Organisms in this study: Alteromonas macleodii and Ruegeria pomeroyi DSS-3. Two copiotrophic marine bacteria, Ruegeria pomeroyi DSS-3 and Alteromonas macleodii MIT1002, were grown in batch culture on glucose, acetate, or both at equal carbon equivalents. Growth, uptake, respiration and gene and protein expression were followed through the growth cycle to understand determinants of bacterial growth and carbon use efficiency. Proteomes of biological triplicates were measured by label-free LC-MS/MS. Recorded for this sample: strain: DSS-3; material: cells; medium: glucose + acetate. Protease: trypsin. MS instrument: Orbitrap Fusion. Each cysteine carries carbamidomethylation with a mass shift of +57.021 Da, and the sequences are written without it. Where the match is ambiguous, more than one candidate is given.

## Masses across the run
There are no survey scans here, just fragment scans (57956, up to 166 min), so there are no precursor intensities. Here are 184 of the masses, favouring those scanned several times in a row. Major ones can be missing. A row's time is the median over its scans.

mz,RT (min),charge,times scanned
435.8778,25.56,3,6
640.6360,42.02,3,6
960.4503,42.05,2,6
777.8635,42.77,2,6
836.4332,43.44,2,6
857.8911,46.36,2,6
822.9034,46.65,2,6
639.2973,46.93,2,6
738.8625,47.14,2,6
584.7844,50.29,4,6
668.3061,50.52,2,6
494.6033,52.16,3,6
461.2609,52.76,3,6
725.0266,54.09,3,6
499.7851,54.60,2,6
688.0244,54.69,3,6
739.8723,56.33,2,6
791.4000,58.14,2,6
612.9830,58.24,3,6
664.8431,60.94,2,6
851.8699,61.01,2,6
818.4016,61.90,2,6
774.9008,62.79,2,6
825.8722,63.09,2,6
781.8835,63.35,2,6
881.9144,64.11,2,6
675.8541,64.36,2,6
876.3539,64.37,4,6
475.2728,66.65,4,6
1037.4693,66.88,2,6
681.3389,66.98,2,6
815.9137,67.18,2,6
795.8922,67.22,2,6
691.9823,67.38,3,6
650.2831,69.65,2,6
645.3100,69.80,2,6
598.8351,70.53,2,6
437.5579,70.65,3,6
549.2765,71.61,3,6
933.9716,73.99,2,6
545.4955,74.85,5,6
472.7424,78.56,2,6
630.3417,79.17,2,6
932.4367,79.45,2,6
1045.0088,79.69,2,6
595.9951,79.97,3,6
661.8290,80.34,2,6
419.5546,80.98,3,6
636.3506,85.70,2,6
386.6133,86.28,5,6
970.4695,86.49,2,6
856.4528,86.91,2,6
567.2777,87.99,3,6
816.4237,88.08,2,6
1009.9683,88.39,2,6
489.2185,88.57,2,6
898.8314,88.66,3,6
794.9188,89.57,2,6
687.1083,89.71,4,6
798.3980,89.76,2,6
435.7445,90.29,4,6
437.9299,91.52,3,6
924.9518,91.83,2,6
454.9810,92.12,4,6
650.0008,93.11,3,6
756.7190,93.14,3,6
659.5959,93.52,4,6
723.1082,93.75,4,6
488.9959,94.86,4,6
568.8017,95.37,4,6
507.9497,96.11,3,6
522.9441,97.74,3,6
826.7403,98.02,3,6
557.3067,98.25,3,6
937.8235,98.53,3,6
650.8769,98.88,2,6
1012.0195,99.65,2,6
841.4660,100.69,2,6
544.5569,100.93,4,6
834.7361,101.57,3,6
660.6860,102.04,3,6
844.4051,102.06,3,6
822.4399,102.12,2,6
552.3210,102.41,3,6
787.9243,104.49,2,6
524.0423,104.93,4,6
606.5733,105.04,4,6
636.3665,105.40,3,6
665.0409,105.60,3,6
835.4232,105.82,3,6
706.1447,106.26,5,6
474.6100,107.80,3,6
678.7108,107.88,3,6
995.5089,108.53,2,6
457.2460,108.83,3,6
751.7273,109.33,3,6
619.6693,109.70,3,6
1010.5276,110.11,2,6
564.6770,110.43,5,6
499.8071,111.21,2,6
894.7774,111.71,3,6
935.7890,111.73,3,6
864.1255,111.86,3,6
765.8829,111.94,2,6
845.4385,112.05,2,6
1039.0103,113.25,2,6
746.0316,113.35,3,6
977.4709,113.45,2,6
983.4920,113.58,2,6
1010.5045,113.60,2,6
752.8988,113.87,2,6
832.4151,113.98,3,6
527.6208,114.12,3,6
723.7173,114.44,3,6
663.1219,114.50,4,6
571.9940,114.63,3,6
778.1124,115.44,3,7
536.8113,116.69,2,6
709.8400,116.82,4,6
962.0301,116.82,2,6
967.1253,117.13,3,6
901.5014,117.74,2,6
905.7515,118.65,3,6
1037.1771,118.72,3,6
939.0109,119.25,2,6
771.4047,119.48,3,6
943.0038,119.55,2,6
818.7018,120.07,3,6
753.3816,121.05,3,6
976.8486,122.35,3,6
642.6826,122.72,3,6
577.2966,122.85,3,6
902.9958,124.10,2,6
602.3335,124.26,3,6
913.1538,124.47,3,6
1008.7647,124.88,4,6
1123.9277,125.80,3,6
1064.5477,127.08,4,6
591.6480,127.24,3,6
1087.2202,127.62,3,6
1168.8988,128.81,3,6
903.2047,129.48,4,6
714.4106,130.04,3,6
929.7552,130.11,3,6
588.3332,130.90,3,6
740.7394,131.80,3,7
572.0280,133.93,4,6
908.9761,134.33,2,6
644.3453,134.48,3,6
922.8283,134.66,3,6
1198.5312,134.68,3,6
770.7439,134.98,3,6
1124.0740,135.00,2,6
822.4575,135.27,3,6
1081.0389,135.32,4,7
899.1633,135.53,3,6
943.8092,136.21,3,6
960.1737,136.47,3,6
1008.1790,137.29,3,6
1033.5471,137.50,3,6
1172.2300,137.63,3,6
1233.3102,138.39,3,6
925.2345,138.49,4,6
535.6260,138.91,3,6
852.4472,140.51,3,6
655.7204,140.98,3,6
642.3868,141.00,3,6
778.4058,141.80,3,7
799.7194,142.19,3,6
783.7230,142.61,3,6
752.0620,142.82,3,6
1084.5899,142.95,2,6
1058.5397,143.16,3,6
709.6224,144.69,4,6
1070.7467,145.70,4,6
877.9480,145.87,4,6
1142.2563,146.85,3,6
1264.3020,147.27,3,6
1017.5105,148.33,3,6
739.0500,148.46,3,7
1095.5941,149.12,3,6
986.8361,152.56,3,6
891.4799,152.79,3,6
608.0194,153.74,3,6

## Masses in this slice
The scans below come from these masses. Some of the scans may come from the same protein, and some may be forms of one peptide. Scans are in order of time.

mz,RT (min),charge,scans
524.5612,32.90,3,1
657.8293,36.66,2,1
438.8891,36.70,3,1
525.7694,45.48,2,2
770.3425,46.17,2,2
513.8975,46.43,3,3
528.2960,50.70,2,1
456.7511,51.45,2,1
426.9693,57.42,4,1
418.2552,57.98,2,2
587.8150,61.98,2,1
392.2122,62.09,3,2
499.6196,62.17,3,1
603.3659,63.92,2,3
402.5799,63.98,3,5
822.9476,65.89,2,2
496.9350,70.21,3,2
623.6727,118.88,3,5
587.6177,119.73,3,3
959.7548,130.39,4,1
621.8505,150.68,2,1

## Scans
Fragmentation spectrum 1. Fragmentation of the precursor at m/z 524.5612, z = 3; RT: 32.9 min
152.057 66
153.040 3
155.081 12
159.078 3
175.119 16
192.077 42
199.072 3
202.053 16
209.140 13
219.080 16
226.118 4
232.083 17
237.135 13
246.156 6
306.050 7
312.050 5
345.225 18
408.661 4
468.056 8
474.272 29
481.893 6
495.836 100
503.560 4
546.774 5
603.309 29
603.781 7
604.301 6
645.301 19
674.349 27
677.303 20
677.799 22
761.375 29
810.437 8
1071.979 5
Peptide candidates:
1. AM[+15.9949]M[+15.9949]DSDKSAEEVAR 99%
Peak labels: {"b2-64": 155.08, "y1": 175.12, "b2": 219.08, "y2": 246.16, "y3": 345.23, "y4": 474.27, "y5": 603.31, "y11(2+)": 603.78, "y12-64(2+)": 645.30, "y6": 674.35, "y12(2+)": 677.30, "y12(2+) iso1": 677.80, "y7": 761.38}

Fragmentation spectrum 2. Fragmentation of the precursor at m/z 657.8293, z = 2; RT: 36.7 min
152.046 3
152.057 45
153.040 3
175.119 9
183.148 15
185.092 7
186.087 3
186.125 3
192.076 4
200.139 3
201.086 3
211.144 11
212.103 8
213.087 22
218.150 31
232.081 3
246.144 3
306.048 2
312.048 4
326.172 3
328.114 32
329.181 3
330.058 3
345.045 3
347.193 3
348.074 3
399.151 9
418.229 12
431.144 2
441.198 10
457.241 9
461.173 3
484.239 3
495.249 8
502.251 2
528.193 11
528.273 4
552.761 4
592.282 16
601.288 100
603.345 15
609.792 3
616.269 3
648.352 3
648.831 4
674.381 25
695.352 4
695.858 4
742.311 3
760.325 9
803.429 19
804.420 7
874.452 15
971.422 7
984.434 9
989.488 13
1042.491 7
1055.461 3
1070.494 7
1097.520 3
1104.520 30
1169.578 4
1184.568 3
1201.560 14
Peptide candidates:
1. LPDDAEAGKAEAK 99%
Peak labels: {"a2": 183.15, "internal PD-28": 185.09, "internal GK": 186.13, "y2-18": 200.14, "internal AE": 201.09, "b2": 211.14, "internal PD": 213.09, "y2": 218.15, "b3": 326.17, "internal PDD": 328.11, "y3-18": 329.18, "y3": 347.19, "internal PDDA": 399.15, "y4": 418.23, "internal DDAE": 431.14, "b4": 441.20, "y10(2+)": 495.25, "internal PDDAE": 528.19, "y11(2+)": 552.76, "y12-18(2+)": 592.28, "y12(2+)": 601.29, "y6": 603.35, "precursor-18(2+)": 648.83, "y7": 674.38, "y8": 803.43, "y10": 989.49, "b11": 1097.52, "y11": 1104.52, "y12": 1201.56}

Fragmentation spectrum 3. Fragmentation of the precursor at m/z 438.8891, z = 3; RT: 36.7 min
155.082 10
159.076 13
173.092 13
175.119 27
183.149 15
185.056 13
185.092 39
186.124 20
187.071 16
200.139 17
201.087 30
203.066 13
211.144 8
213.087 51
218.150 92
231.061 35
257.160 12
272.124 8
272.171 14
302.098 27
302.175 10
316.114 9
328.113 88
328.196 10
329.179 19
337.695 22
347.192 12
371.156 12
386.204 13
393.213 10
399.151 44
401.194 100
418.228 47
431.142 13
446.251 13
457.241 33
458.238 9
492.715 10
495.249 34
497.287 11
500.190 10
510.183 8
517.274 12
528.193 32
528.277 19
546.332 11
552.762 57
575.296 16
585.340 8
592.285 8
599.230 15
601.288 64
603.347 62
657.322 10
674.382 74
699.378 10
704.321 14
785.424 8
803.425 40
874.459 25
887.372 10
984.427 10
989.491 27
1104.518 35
Same neutral mass as scan 2, in a different charge state and at about the same time. The peaks in common include that scan's y6, y7, y8, y10, y10(2+), y11, y11(2+) and y12(2+).
Peptide candidates:
1. LPDDAEAGKAEAK 99%
Peak labels: {"internal DA-28": 159.08, "internal AE-28": 173.09, "a2": 183.15, "internal PD-28": 185.09, "internal GK": 186.12, "internal DA": 187.07, "y2-18": 200.14, "internal AE": 201.09, "internal DD-28": 203.07, "b2": 211.14, "internal PD": 213.09, "y2": 218.15, "internal DD": 231.06, "internal AGK": 257.16, "internal AEA": 272.12, "internal DDA": 302.10, "y6(2+)": 302.18, "internal DAE": 316.11, "internal PDD": 328.11, "internal AGKA": 328.20, "y3-18": 329.18, "y7(2+)": 337.70, "y3": 347.19, "internal EAGK": 386.20, "y8-18(2+)": 393.21, "internal PDDA": 399.15, "y12(3+)": 401.19, "y4": 418.23, "internal DDAE": 431.14, "y10(2+)": 495.25, "internal PDDAE": 528.19, "y11(2+)": 552.76, "y6-18": 585.34, "y12-18(2+)": 592.29, "internal PDDAEA": 599.23, "y12(2+)": 601.29, "y6": 603.35, "y7": 674.38, "y8": 803.43, "y9": 874.46, "y10": 989.49, "y11": 1104.52}

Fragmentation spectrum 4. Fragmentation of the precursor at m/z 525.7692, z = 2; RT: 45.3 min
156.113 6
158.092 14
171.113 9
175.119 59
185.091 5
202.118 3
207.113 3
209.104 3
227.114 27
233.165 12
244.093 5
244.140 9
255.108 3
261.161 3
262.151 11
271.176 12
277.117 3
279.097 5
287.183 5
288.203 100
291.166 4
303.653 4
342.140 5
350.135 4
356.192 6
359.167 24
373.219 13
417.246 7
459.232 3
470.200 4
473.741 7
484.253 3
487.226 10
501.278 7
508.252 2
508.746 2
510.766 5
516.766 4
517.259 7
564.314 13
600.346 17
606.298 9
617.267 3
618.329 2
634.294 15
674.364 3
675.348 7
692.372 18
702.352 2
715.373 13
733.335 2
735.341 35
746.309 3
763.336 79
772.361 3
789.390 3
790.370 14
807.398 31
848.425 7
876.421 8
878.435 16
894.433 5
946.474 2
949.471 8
Peptide candidates:
1. SRDQFEIR 99%
Peak labels: {"y1-17": 158.09, "y1": 175.12, "b2-17": 227.11, "internal DQ": 244.09, "b2": 244.14, "y2-17": 271.18, "internal FE": 277.12, "y2": 288.20, "b3-17": 342.14, "b3": 359.17, "y3": 417.25, "a4": 459.23, "b4-17": 470.20, "y7-17(2+)": 473.74, "b4": 487.23, "precursor-18(2+)": 516.77, "precursor-17(2+)": 517.26, "y4": 564.31, "a5": 606.30, "b5-17": 617.27, "b5": 634.29, "y5-18": 674.36, "y5-17": 675.35, "y5": 692.37, "a6": 735.34, "b6-17": 746.31, "b6": 763.34, "y6-18": 789.39, "y6-17": 790.37, "y6": 807.40, "a7": 848.43, "b7": 876.42, "y7-17": 946.47}
Likely co-fragmented peptide: VAYDVQPTR, charge 2, m/z 524.77; its peaks: b2 171.11, y3 373.22, y4 501.28, y5 600.35, y6 715.37, y7 878.44, y8 949.47

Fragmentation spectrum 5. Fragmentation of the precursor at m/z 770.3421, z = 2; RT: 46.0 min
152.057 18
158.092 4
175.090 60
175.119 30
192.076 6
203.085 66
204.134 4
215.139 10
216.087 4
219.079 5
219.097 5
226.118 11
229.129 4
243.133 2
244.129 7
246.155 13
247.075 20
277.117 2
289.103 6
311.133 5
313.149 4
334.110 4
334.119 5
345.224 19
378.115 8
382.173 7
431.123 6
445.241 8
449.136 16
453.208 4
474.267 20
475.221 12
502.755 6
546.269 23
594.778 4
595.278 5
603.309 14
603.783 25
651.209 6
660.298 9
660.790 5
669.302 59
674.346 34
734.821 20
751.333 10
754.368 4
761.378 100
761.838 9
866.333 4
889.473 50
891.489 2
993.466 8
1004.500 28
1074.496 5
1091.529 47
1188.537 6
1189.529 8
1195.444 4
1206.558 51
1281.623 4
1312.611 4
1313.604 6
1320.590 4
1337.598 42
Relative to scan 1, the neutral mass is about 31.99 Da lighter. Shared peaks include scan 1's y1, y2, y3, y4, y5, y6, y7 and y11(2+).
Peptide candidates:
1. AMMDSDKSAEEVAR 99%
Peak labels: {"y1-17": 158.09, "a2": 175.09, "y1": 175.12, "b2": 203.09, "internal MD-28": 219.08, "y2-17": 229.13, "internal DK": 244.13, "y2": 246.16, "internal MD": 247.08, "y3": 345.22, "internal MMD": 378.12, "y8(2+)": 445.24, "internal MDSD": 449.14, "y4": 474.27, "y9(2+)": 502.76, "y10(2+)": 546.27, "y11-18(2+)": 594.78, "y11-18(2+) iso1": 595.28, "y5": 603.31, "y11(2+)": 603.78, "b6": 651.21, "y12-18(2+)": 660.30, "y12-17(2+)": 660.79, "y12(2+)": 669.30, "y6": 674.35, "y13(2+)": 734.82, "y7": 761.38, "b8": 866.33, "y8": 889.47, "y9": 1004.50, "y10-17": 1074.50, "y10": 1091.53, "y11-18": 1188.54, "y11-17": 1189.53, "y11": 1206.56, "y12": 1337.60}

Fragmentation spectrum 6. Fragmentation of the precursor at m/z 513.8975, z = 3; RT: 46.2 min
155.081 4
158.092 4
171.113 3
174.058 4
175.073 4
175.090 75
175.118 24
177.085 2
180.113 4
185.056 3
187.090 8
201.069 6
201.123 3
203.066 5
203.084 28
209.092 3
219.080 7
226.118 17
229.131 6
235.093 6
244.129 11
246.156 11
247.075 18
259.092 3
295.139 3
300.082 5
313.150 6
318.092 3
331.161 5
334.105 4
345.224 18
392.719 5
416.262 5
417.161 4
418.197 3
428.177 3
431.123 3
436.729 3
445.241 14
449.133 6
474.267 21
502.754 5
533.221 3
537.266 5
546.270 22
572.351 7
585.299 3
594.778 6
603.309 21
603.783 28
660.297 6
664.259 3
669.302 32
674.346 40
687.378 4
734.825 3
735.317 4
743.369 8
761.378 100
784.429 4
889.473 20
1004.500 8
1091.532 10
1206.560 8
The same neutral mass as scan 5, in a different charge state and at about the same time. Shared peaks include scan 5's y9, y9(2+), y10, y10(2+), y11, y11(2+), y12(2+) and y13(2+).
Peptide candidates:
1. AMMDSDKSAEEVAR 99%
Peak labels: {"y1-17": 158.09, "internal VA": 171.11, "internal DS-28": 175.07, "a2": 175.09, "y1": 175.12, "internal DS-18": 185.06, "internal DS": 203.07, "b2": 203.08, "internal MD-28": 219.08, "y2-17": 229.13, "internal DK": 244.13, "y2": 246.16, "internal MD": 247.08, "internal EE": 259.09, "internal DSD-18": 300.08, "internal SDK-18": 313.15, "internal DSD": 318.09, "internal SDK": 331.16, "internal MDS": 334.11, "y3": 345.22, "internal SAEE": 417.16, "y8-17(2+)": 436.73, "y8(2+)": 445.24, "internal MDSD": 449.13, "y4": 474.27, "y9(2+)": 502.75, "y10-18(2+)": 537.27, "y10(2+)": 546.27, "y5-18": 585.30, "y11-18(2+)": 594.78, "y5": 603.31, "y11(2+)": 603.78, "y12-18(2+)": 660.30, "y12(2+)": 669.30, "y6": 674.35, "y13(2+)": 734.83, "y7-18": 743.37, "y7": 761.38, "y8": 889.47, "y9": 1004.50, "y10": 1091.53, "y11": 1206.56}

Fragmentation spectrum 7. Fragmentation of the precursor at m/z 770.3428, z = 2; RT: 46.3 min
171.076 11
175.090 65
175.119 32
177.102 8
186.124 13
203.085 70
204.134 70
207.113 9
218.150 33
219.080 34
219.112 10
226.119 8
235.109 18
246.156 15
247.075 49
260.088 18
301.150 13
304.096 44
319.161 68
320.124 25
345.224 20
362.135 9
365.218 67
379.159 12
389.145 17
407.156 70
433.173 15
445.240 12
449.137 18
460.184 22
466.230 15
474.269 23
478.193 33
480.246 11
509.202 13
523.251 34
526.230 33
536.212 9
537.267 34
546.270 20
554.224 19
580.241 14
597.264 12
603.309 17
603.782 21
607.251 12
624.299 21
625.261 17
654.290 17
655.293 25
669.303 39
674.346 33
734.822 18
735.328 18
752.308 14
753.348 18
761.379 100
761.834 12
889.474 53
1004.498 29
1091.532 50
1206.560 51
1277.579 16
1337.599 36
Same neutral mass as scan 6, at another charge and at about the same time. Recurring here: that scan's y8(2+), y9, y10, y10(2+), y11, y11(2+), y12(2+) and y13(2+).
Peptide candidates:
1. AMMDSDKSAEEVAR 99%
Peak labels: {"a2": 175.09, "y1": 175.12, "b2": 203.09, "internal MD-28": 219.08, "y2": 246.16, "internal MD": 247.08, "y3": 345.22, "y8(2+)": 445.24, "b9-18(2+)": 460.18, "y4": 474.27, "y10-18(2+)": 537.27, "y10(2+)": 546.27, "y5": 603.31, "y11(2+)": 603.78, "y12(2+)": 669.30, "y6": 674.35, "y13(2+)": 734.82, "y13(2+) iso1": 735.33, "y7": 761.38, "precursor-17(2+)": 761.83, "y8": 889.47, "y9": 1004.50, "y10": 1091.53, "y11": 1206.56, "y12": 1337.60}

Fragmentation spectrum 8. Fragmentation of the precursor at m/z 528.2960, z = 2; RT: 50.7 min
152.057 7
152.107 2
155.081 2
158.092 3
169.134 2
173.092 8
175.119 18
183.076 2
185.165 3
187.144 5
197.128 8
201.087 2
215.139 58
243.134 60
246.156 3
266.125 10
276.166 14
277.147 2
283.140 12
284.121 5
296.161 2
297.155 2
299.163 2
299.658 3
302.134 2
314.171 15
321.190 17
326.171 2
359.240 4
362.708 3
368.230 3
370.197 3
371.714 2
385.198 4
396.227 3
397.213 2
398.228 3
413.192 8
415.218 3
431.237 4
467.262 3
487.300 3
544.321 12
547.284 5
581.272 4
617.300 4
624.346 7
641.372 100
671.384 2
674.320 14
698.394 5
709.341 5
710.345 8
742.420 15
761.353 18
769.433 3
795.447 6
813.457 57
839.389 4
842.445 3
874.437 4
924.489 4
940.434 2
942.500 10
Peptide candidates:
1. LEATPGQLAR 99%
Peak labels: {"internal PG": 155.08, "y1-17": 158.09, "internal AT": 173.09, "y1": 175.12, "internal EA-18": 183.08, "internal EA": 201.09, "a2": 215.14, "b2": 243.13, "y2": 246.16, "internal PGQ": 283.14, "internal EAT-18": 284.12, "b3-18": 296.16, "internal EAT": 302.13, "b3": 314.17, "y6(2+)": 321.19, "y3": 359.24, "y7-18(2+)": 362.71, "y7(2+)": 371.71, "y8-18(2+)": 398.23, "b4": 415.22, "internal PGQLA": 467.26, "y4": 487.30, "y5": 544.32, "y6-17": 624.35, "y6": 641.37, "y7": 742.42, "y8-18": 795.45, "y8": 813.46, "y9-18": 924.49, "y9": 942.50}
Likely co-fragmented peptide: AGHFPAQLSGGEQQR, charge 3, m/z 528.26; its peaks: b3 266.13, b4 413.19, y3 431.24, y5 617.30, y6 674.32, b7 709.34, y7 761.35, y8 874.44

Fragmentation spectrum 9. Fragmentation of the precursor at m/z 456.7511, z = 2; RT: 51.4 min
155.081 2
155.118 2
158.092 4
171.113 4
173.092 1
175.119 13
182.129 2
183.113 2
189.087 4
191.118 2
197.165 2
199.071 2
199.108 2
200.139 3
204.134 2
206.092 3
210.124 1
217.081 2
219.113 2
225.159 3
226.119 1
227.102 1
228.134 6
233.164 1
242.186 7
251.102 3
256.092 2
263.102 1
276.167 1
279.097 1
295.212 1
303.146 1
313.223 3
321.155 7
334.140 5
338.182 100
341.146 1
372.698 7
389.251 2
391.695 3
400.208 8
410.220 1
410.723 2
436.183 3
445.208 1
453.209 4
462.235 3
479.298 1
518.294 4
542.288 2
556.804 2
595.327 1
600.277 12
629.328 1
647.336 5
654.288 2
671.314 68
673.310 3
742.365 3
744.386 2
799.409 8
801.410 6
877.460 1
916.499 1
Peptide candidates:
1. LKAFDYR 99%
Peak labels: {"y1-17": 158.09, "y1": 175.12, "internal AF-28": 191.12, "internal KA": 200.14, "internal AF": 219.11, "b2-17": 225.16, "b2": 242.19, "internal DY-28": 251.10, "internal FD": 263.10, "internal DY": 279.10, "b3-18": 295.21, "b3": 313.22, "y2-17": 321.16, "internal AFD": 334.14, "y2": 338.18, "y6-17(2+)": 391.70, "y6(2+)": 400.21, "y3-17": 436.18, "y3": 453.21, "internal KAFD": 462.24, "y4": 600.28, "y5-17": 654.29, "y5": 671.31, "y6": 799.41}
Likely co-fragmented peptide: LGPEEITR, charge 2, m/z 457.75; its peaks: b2 171.11, y2 276.17, y3 389.25, y4 518.29, y5 647.34, y6 744.39, y7 801.41

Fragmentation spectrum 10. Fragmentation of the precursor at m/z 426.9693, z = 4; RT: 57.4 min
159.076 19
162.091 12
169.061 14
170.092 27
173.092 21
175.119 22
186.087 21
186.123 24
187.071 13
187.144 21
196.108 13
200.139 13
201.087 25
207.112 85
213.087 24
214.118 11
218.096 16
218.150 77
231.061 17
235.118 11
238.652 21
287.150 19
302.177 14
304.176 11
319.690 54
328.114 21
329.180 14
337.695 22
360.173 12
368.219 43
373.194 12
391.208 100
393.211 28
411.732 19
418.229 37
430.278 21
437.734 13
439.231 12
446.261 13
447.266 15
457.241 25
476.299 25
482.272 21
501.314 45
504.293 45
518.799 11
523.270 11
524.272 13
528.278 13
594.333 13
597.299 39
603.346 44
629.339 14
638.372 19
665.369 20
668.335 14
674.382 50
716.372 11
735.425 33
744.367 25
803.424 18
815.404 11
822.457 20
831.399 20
Against scan 3, this peptide measures about 390.20 Da heavier. Recurring here: that scan's y2, y4, y6, y6(2+), y7, y7(2+) and y8.
Peptide candidates:
1. SFRLPDDAEAGKAEAK 99%
Peak labels: {"internal DA-28": 159.08, "internal AE-28": 173.09, "internal GK": 186.12, "internal DA": 187.07, "b3(2+)": 196.11, "y2-18": 200.14, "internal AE": 201.09, "a2": 207.11, "internal PD": 213.09, "y2": 218.15, "internal DD": 231.06, "y6(2+)": 302.18, "internal FR": 304.18, "internal PDD": 328.11, "y3-18": 329.18, "y7(2+)": 337.70, "b3-18": 373.19, "b3": 391.21, "y8-18(2+)": 393.21, "y4": 418.23, "y9(2+)": 437.73, "a4": 476.30, "internal RLPD": 482.27, "b4": 504.29, "y6": 603.35, "y7": 674.38, "b6": 716.37, "y8": 803.42, "b7": 831.40}

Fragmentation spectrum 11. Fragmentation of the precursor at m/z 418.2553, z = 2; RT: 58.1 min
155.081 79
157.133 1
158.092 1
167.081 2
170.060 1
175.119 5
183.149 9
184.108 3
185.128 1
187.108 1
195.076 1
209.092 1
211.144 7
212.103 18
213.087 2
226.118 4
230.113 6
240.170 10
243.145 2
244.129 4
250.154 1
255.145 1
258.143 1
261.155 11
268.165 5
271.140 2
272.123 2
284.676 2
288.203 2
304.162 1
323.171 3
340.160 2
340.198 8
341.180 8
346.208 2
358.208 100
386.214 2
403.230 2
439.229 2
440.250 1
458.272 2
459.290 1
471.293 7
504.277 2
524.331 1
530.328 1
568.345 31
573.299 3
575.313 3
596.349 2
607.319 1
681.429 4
Peptide candidates:
1. GPIPLPNK 99%
Peak labels: {"b2": 155.08, "internal PI-28": 183.15, "internal PN-28": 184.11, "internal PI": 211.14, "internal PN": 212.10, "a3": 240.17, "y2-18": 243.15, "y2-17": 244.13, "b3-18": 250.15, "y2": 261.16, "b3": 268.17, "y5(2+)": 284.68, "y3-18": 340.20, "y3-17": 341.18, "y3": 358.21, "y4": 471.29, "y5": 568.35, "y6": 681.43}

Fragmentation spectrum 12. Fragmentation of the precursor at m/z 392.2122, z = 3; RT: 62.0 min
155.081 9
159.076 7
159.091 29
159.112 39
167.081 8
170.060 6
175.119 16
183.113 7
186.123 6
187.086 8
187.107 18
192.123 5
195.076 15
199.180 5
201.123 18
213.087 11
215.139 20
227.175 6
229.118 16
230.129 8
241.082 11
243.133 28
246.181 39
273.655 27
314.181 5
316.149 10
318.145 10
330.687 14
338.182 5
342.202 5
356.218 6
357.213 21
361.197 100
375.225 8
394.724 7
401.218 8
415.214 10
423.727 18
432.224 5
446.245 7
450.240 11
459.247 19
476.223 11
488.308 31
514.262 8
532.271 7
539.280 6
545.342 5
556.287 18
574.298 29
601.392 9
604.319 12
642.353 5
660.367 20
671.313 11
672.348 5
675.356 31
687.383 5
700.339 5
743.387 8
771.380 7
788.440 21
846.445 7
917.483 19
Peptide candidates:
1. ASVELAKDWR 99%
Peak labels: {"b2": 159.08, "immonium W": 159.09, "y1": 175.12, "internal SVE": 316.15, "y5(2+)": 338.18, "internal VEL": 342.20, "y2": 361.20, "y6(2+)": 394.72, "y7-18(2+)": 450.24, "y7(2+)": 459.25, "y3": 476.22, "y4": 604.32, "y5": 675.36, "y6": 788.44, "y7": 917.48}
Likely co-fragmented peptide: AGKGPYILEVK, charge 3, m/z 392.23; its peaks: y2 246.18, b4 314.18, y3 375.23, y4 488.31, b6 574.30, y5 601.39, b7 687.38

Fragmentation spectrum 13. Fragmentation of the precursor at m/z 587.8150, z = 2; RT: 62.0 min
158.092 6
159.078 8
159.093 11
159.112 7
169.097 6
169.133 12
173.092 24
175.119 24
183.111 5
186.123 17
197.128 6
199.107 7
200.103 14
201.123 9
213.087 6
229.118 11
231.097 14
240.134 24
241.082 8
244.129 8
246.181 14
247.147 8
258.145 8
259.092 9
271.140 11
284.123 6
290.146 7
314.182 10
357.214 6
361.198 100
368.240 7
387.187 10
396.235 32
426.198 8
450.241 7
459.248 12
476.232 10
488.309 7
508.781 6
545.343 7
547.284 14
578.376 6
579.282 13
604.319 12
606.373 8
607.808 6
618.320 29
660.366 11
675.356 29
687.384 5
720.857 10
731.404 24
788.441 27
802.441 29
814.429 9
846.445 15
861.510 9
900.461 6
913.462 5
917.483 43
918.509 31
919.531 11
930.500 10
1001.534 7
Same neutral mass as scan 12, in a different charge state and at about the same time. Recurring here: that scan's b2, y1, y2, y4, y5, y6, y7 and y7(2+).
Peptide candidates:
1. ASVELAKDWR 99%
Peak labels: {"y1-17": 158.09, "b2": 159.08, "immonium W": 159.09, "y1": 175.12, "internal VE-28": 201.12, "internal VE": 229.12, "b3-18": 240.13, "internal KD": 244.13, "b3": 258.15, "y2": 361.20, "b4": 387.19, "y7-18(2+)": 450.24, "y7(2+)": 459.25, "y8(2+)": 508.78, "y4": 604.32, "y5": 675.36, "y6": 788.44, "b8": 814.43, "y7-17": 900.46, "y7": 917.48}
Likely co-fragmented peptide: AGKGPYILEVK, charge 2, m/z 587.84; its peaks: y2 246.18, b4 314.18, y4 488.31, b7 687.38, y7 861.51

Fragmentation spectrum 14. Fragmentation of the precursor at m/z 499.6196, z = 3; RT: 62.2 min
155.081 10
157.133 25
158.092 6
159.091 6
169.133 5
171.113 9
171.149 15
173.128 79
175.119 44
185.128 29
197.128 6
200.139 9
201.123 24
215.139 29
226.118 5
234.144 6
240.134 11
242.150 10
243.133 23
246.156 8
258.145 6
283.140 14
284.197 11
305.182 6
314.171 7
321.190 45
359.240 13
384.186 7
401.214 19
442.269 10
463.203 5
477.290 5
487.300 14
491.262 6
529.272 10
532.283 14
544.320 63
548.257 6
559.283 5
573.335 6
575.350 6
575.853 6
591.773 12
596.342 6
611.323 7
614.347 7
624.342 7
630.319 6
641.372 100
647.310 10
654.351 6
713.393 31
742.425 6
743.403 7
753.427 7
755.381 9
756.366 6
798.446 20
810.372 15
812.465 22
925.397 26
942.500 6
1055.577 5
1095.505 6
Relative to scan 8, this peptide measures about 441.26 Da heavier. Recurring here: scan 8's y2, y3, y4, y5, y6, y6(2+), y7 and y9.
Peptide candidates:
1. LEAKLEATPGQLAR 99%
Peak labels: {"y1-17": 158.09, "y1": 175.12, "a2": 215.14, "b2": 243.13, "y2": 246.16, "internal PGQ": 283.14, "b3": 314.17, "y6(2+)": 321.19, "y3": 359.24, "internal TPGQ": 384.19, "b4": 442.27, "y4": 487.30, "y5": 544.32, "y6-17": 624.34, "y6": 641.37, "y7": 742.43, "y9": 942.50, "y10": 1055.58}
Likely co-fragmented peptide: TVLSGIDYDNKDR, charge 3, m/z 499.25; its peaks: b2 201.12, y4 532.28, y5 647.31, y6 810.37, y7 925.40, y9 1095.51

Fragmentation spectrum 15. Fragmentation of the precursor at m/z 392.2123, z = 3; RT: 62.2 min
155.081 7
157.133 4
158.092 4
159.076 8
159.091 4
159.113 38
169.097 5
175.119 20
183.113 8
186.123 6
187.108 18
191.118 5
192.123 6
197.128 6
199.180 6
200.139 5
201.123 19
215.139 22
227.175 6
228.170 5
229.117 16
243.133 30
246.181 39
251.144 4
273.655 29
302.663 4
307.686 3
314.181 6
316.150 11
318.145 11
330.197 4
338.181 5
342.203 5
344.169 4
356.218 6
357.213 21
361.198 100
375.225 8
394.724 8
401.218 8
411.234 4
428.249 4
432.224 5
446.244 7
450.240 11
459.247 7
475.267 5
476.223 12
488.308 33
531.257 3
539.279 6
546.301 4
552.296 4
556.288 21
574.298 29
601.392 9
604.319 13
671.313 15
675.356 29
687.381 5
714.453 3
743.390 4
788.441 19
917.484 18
The same precursor as scan 12 and at about the same time. Recurring here: that scan's y3, y4, y5, y5(2+), y6, y6(2+), y7 and y7(2+).
Peptide candidates:
1. ASVELAKDWR 99%
Peak labels: {"y1-17": 158.09, "b2": 159.08, "immonium W": 159.09, "y1": 175.12, "y4(2+)": 302.66, "internal SVE": 316.15, "y5(2+)": 338.18, "internal VEL": 342.20, "y2-17": 344.17, "y2": 361.20, "y6(2+)": 394.72, "internal LAKD": 428.25, "y7-18(2+)": 450.24, "y7(2+)": 459.25, "y3": 476.22, "y9(2+)": 552.30, "y4": 604.32, "y5": 675.36, "y6": 788.44, "y7": 917.48}
Likely co-fragmented peptide: AGKGPYILEVK, charge 3, m/z 392.23; its peaks: y2 246.18, b4 314.18, y3 375.23, b5 411.23, y4 488.31, b6 574.30, y5 601.39, b7 687.38

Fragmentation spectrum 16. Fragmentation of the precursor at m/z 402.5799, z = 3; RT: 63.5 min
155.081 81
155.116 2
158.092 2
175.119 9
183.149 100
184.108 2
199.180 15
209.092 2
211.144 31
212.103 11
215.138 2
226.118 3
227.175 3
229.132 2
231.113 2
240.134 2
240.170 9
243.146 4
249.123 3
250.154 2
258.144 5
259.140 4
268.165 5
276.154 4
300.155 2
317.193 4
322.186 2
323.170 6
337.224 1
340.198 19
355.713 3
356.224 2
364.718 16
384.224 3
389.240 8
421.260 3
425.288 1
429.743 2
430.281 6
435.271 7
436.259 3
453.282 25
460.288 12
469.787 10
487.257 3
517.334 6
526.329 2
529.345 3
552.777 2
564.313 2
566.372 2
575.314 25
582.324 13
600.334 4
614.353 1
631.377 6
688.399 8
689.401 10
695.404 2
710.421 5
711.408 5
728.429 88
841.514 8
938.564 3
Compared with scan 11, the neutral mass is about 370.22 Da heavier. The peaks in common include scan 11's b2 and b3. Moved by the same mass, divided by the ion's charge: that scan's y2 to 631.38 (y5 here), y3 to 728.43 (y6 here), y4 to 841.51 (y7 here), y5 to 938.56 (y8 here), y5(2+) to 469.79 (y8(2+) here).
Peptide candidates:
1. GPIPLPNKIEK 99%
Peak labels: {"b2": 155.08, "internal PI-28": 183.15, "internal PN-28": 184.11, "internal PI": 211.14, "internal PN": 212.10, "a3": 240.17, "internal NK": 243.15, "b3-18": 250.15, "y2-18": 258.14, "b3": 268.17, "y2": 276.15, "internal PNK": 340.20, "y6-18(2+)": 355.71, "y6(2+)": 364.72, "y3": 389.24, "y7(2+)": 421.26, "internal LPNK": 453.28, "b5-18": 460.29, "y8(2+)": 469.79, "y4": 517.33, "y9(2+)": 526.33, "internal PNKIE": 582.32, "y5-17": 614.35, "y5": 631.38, "b7": 689.40, "y6-18": 710.42, "y6-17": 711.41, "y6": 728.43, "y7": 841.51, "y8": 938.56}

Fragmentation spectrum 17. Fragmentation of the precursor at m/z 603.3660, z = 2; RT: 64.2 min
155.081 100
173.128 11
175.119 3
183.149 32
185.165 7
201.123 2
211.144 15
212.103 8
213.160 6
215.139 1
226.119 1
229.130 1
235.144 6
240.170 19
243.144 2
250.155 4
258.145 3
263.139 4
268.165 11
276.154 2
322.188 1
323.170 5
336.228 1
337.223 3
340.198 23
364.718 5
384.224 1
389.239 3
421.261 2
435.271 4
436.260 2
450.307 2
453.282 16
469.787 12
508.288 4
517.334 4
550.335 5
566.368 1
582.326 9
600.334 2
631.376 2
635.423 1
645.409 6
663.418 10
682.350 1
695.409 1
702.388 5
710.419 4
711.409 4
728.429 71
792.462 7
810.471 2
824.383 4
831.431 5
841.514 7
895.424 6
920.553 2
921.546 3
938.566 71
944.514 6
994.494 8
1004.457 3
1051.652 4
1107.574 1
The same neutral mass as scan 16, at another charge. The peaks in common include that scan's y4, y5, y6, y6(2+), y7, y7(2+), y8 and y8(2+).
Peptide candidates:
1. GPIPLPNKIEK 99%
Peak labels: {"b2": 155.08, "internal PI-28": 183.15, "internal PI": 211.14, "internal PN": 212.10, "a3": 240.17, "internal NK": 243.14, "b3-18": 250.16, "y2-18": 258.15, "b3": 268.17, "y2": 276.15, "internal PNK": 340.20, "y6(2+)": 364.72, "y3": 389.24, "y7(2+)": 421.26, "internal LPNK": 453.28, "y8(2+)": 469.79, "y4": 517.33, "internal PLPNK": 550.34, "internal PNKIE": 582.33, "y5": 631.38, "internal PLPNKI": 663.42, "y6-18": 710.42, "y6-17": 711.41, "y6": 728.43, "y7": 841.51, "y8-18": 920.55, "y8-17": 921.55, "y8": 938.57, "y9": 1051.65}
Likely co-fragmented peptide: VIVASNDGYLR, charge 2, m/z 603.83; its peaks: y1 175.12, b2 213.16, y4 508.29, y8 895.42, y9 994.49, y10 1107.57

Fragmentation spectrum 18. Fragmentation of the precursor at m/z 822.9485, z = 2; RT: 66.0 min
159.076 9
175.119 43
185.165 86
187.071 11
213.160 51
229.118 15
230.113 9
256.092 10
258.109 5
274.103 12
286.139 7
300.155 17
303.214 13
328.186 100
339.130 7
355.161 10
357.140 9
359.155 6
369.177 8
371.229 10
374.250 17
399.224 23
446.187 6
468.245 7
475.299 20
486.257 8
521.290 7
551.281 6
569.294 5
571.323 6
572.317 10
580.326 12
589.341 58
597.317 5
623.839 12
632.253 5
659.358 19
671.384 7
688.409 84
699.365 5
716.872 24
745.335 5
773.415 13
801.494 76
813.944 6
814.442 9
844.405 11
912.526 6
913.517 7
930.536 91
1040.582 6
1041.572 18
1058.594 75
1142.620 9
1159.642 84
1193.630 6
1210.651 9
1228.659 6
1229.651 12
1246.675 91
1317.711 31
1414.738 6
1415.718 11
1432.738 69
Peptide candidates:
1. VLDASTQEIVNTAKR 99%
Peak labels: {"internal AS": 159.08, "y1": 175.12, "a2": 185.17, "internal DA": 187.07, "b2": 213.16, "internal LD": 229.12, "internal TQ": 230.11, "internal DAS-18": 256.09, "internal QE": 258.11, "internal DAS": 274.10, "internal LDA": 300.16, "y2": 303.21, "b3": 328.19, "internal TQE": 359.16, "a4": 371.23, "y3": 374.25, "b4": 399.22, "internal STQE": 446.19, "b5-18": 468.25, "y4": 475.30, "b5": 486.26, "y9-17(2+)": 521.29, "b6-18": 569.29, "y5-17": 572.32, "y10(2+)": 580.33, "y5": 589.34, "y11(2+)": 623.84, "y12(2+)": 659.36, "y6-17": 671.38, "y6": 688.41, "y13(2+)": 716.87, "y14(2+)": 773.42, "y7": 801.49, "precursor-18(2+)": 813.94, "precursor-17(2+)": 814.44, "b8": 844.41, "y8-18": 912.53, "y8-17": 913.52, "y8": 930.54, "y9-18": 1040.58, "y9-17": 1041.57, "y9": 1058.59, "y10-17": 1142.62, "y10": 1159.64, "y11-18": 1228.66, "y11-17": 1229.65, "y11": 1246.68, "y12": 1317.71, "y13-18": 1414.74, "y13-17": 1415.72, "y13": 1432.74}

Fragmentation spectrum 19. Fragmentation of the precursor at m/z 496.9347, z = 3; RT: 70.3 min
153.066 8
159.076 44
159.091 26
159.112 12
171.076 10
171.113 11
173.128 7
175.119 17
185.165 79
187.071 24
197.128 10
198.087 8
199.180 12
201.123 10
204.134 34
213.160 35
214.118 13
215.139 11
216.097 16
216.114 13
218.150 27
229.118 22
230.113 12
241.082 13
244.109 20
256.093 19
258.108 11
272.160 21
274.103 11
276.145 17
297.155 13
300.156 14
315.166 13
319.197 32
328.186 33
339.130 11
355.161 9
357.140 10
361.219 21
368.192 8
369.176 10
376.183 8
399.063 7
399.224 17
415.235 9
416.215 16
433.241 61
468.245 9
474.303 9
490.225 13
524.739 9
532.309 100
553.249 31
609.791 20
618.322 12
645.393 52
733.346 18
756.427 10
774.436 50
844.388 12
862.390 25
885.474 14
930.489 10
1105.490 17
Relative to scan 18, this peptide measures about 156.10 Da lighter. Recurring here: scan 18's b2, b3 and b4. Shifted by that mass: scan 18's y3 to 218.15 (y2 here), y4 to 319.20 (y3 here), y5 to 433.24 (y4 here), y6 to 532.31 (y5 here), y7 to 645.39 (y6 here).
Peptide candidates:
1. VLDASTQEIVNTAK 99%
Peak labels: {"a2": 185.17, "internal DA": 187.07, "internal NT-18": 198.09, "y2-17": 201.12, "b2": 213.16, "internal VN": 214.12, "internal NT": 216.10, "y2": 218.15, "internal LD": 229.12, "internal TQ": 230.11, "internal DAS-18": 256.09, "internal QE": 258.11, "internal DAS": 274.10, "internal VNT-18": 297.16, "internal LDA": 300.16, "internal VNT": 315.17, "y3": 319.20, "b3": 328.19, "b4": 399.22, "y4-17": 416.22, "y4": 433.24, "b5-18": 468.25, "y5": 532.31, "y6": 645.39, "y7-18": 756.43, "y7": 774.44, "y8-17": 885.47}
Likely co-fragmented peptide: TGLLGWEDKNGDGK, charge 3, m/z 497.25; its peaks: b2 159.08, y2 204.13, b3 272.16, y4 376.18, y5 490.23, y6 618.32, y7 733.35, y8 862.39, y10 1105.49

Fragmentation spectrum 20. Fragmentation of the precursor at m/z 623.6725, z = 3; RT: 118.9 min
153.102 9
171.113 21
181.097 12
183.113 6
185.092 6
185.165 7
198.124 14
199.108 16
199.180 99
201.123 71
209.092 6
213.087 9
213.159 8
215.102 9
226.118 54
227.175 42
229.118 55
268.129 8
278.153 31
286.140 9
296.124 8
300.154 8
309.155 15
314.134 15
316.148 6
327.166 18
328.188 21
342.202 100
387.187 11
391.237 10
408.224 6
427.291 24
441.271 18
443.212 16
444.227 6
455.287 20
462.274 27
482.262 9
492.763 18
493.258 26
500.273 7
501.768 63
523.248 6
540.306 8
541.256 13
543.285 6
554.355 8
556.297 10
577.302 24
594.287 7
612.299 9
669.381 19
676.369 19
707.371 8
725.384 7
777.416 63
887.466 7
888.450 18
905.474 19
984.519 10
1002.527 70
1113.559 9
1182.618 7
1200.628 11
Peptide candidates:
1. LLDIVDPTPQTVDALMK 99%
Peak labels: {"internal PT-28": 171.11, "internal PT-18": 181.10, "internal TV-18": 183.11, "internal DP-28": 185.09, "internal IV-28": 185.17, "internal PQ-28": 198.12, "internal PT": 199.11, "a2": 199.18, "internal TV": 201.12, "internal DP": 213.09, "internal IV": 213.16, "internal VD": 215.10, "internal PQ": 226.12, "b2": 227.18, "internal LD": 229.12, "y2": 278.15, "internal VDA": 286.14, "internal DPT-18": 296.12, "internal DAL": 300.15, "internal TPQ-18": 309.16, "internal DPT": 314.13, "internal TVD": 316.15, "internal TPQ": 327.17, "internal DIV": 328.19, "b3": 342.20, "internal TVDA": 387.19, "y3": 391.24, "a4": 427.29, "internal LDIV": 441.27, "internal DIVD": 443.21, "b4": 455.29, "y4": 462.27, "y9-18(2+)": 492.76, "y9-17(2+)": 493.26, "y9(2+)": 501.77, "y10-18(2+)": 543.29, "b5": 554.36, "y5": 577.30, "internal PQTVDA": 612.30, "b6": 669.38, "y6": 676.37, "y7": 777.42, "y8-18": 887.47, "y8-17": 888.45, "y8": 905.47, "y9-18": 984.52, "y9": 1002.53, "y11-18": 1182.62, "y11": 1200.63}

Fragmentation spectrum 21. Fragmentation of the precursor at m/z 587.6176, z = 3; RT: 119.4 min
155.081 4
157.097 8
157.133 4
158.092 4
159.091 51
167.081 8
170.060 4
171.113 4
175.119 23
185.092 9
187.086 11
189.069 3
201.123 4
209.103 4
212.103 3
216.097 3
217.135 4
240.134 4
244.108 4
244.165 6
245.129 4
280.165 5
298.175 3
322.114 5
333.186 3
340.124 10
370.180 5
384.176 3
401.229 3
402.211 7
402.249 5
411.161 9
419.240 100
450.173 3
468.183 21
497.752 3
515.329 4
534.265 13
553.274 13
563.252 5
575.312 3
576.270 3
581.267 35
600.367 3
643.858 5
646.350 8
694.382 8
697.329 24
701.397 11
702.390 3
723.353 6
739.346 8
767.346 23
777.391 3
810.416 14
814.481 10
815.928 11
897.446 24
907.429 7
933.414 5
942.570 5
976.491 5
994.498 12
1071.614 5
Peptide candidates:
1. SDHAGLWPSLYDPFR 99%
Peak labels: {"internal PS-28": 157.10, "y1-17": 158.09, "immonium W": 159.09, "internal PS-18": 167.08, "internal GL": 171.11, "y1": 175.12, "internal PS": 185.09, "internal SL": 201.12, "internal HA": 209.10, "internal PF-28": 217.14, "internal PF": 245.13, "internal PSL-18": 280.17, "internal PSL": 298.18, "b3-18": 322.11, "b3": 340.12, "b7(2+)": 384.18, "y3-18": 401.23, "y3-17": 402.21, "b4": 411.16, "y3": 419.24, "b5-18": 450.17, "b5": 468.18, "y8(2+)": 497.75, "y4": 534.27, "a6": 553.27, "b6-18": 563.25, "b6": 581.27, "y5": 697.33, "a7": 739.35, "b7": 767.35, "y6": 810.42, "y7": 897.45, "b9-18": 933.41, "y8-18": 976.49, "y8": 994.50}

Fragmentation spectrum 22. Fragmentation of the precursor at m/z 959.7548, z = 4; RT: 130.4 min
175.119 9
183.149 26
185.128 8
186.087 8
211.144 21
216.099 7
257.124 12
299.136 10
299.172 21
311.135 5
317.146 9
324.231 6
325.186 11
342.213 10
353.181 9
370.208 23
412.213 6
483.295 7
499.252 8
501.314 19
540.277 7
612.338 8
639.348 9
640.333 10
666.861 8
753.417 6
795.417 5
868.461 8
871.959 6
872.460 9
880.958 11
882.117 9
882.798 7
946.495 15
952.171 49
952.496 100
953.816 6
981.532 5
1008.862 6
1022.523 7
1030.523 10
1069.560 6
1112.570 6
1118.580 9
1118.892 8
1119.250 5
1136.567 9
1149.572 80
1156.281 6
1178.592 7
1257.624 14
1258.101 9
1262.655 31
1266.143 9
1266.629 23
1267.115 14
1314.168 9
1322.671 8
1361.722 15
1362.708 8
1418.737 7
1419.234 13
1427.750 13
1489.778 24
Peptide candidates: unidentified

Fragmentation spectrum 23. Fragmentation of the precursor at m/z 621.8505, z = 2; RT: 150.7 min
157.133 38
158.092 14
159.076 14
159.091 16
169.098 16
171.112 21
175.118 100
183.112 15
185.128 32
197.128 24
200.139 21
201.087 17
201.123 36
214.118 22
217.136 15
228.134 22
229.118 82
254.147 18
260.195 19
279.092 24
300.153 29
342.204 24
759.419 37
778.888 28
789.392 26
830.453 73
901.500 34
Peptide candidates:
1. LDLAAGVDVEIK 90%
Peak labels: {"a2": 201.12, "internal AGV": 228.13, "b2": 229.12, "y2": 260.20, "internal DLA": 300.15, "b3": 342.20, "y7": 759.42, "y8": 830.45, "y9": 901.50}

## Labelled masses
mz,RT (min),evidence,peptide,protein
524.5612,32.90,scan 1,AM[+15.9949]M[+15.9949]DSDKSAEEVAR,hslV
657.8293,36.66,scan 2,LPDDAEAGKAEAK,Heat shock protein (F6IBE1)
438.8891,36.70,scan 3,LPDDAEAGKAEAK,Heat shock protein (F6IBE1)
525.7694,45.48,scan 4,SRDQFEIR,rpsJ
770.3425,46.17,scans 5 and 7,AMMDSDKSAEEVAR,hslV
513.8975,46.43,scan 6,AMMDSDKSAEEVAR,hslV
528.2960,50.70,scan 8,LEATPGQLAR,hslV
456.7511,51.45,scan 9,LKAFDYR,rpsJ
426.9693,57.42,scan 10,SFRLPDDAEAGKAEAK,Heat shock protein (F6IBE1)
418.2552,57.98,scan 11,GPIPLPNK,rpsJ
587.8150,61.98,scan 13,ASVELAKDWR,hslV
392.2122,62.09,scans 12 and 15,ASVELAKDWR,hslV
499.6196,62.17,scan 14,LEAKLEATPGQLAR,hslV
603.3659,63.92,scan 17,GPIPLPNKIEK,rpsJ
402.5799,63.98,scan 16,GPIPLPNKIEK,rpsJ
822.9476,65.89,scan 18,VLDASTQEIVNTAKR,rpsJ
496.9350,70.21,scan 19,VLDASTQEIVNTAK,rpsJ
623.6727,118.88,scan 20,LLDIVDPTPQTVDALMK,rpsJ
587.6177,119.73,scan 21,SDHAGLWPSLYDPFR,Heat shock protein (F6IBE1)
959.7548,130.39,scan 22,unknown,-
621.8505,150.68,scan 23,LDLAAGVDVEIK,rpsJ

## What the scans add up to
- Scans 1, 5, 6, 7, 8, 12, 13, 14 and 15: 4 peptides of ATP-dependent protease subunit HslV (hslV, Q5LLP2). These scans cover residues 73-96 and 148-161 of its 185 residues.
- Scans 2, 3, 10 and 21: 3 peptides of Heat shock protein (SPO_PG037, F6IBE1). These scans cover residues 43-57 and 133-148 of its 177 residues.
- Scans 4, 9, 11, 16, 17, 18, 19, 20 and 23: 8 peptides of Small ribosomal subunit protein uS10 (rpsJ, Q5LLU5). These scans cover residues 10-31, 38-48, 61-68 and 73-101 of its 104 residues.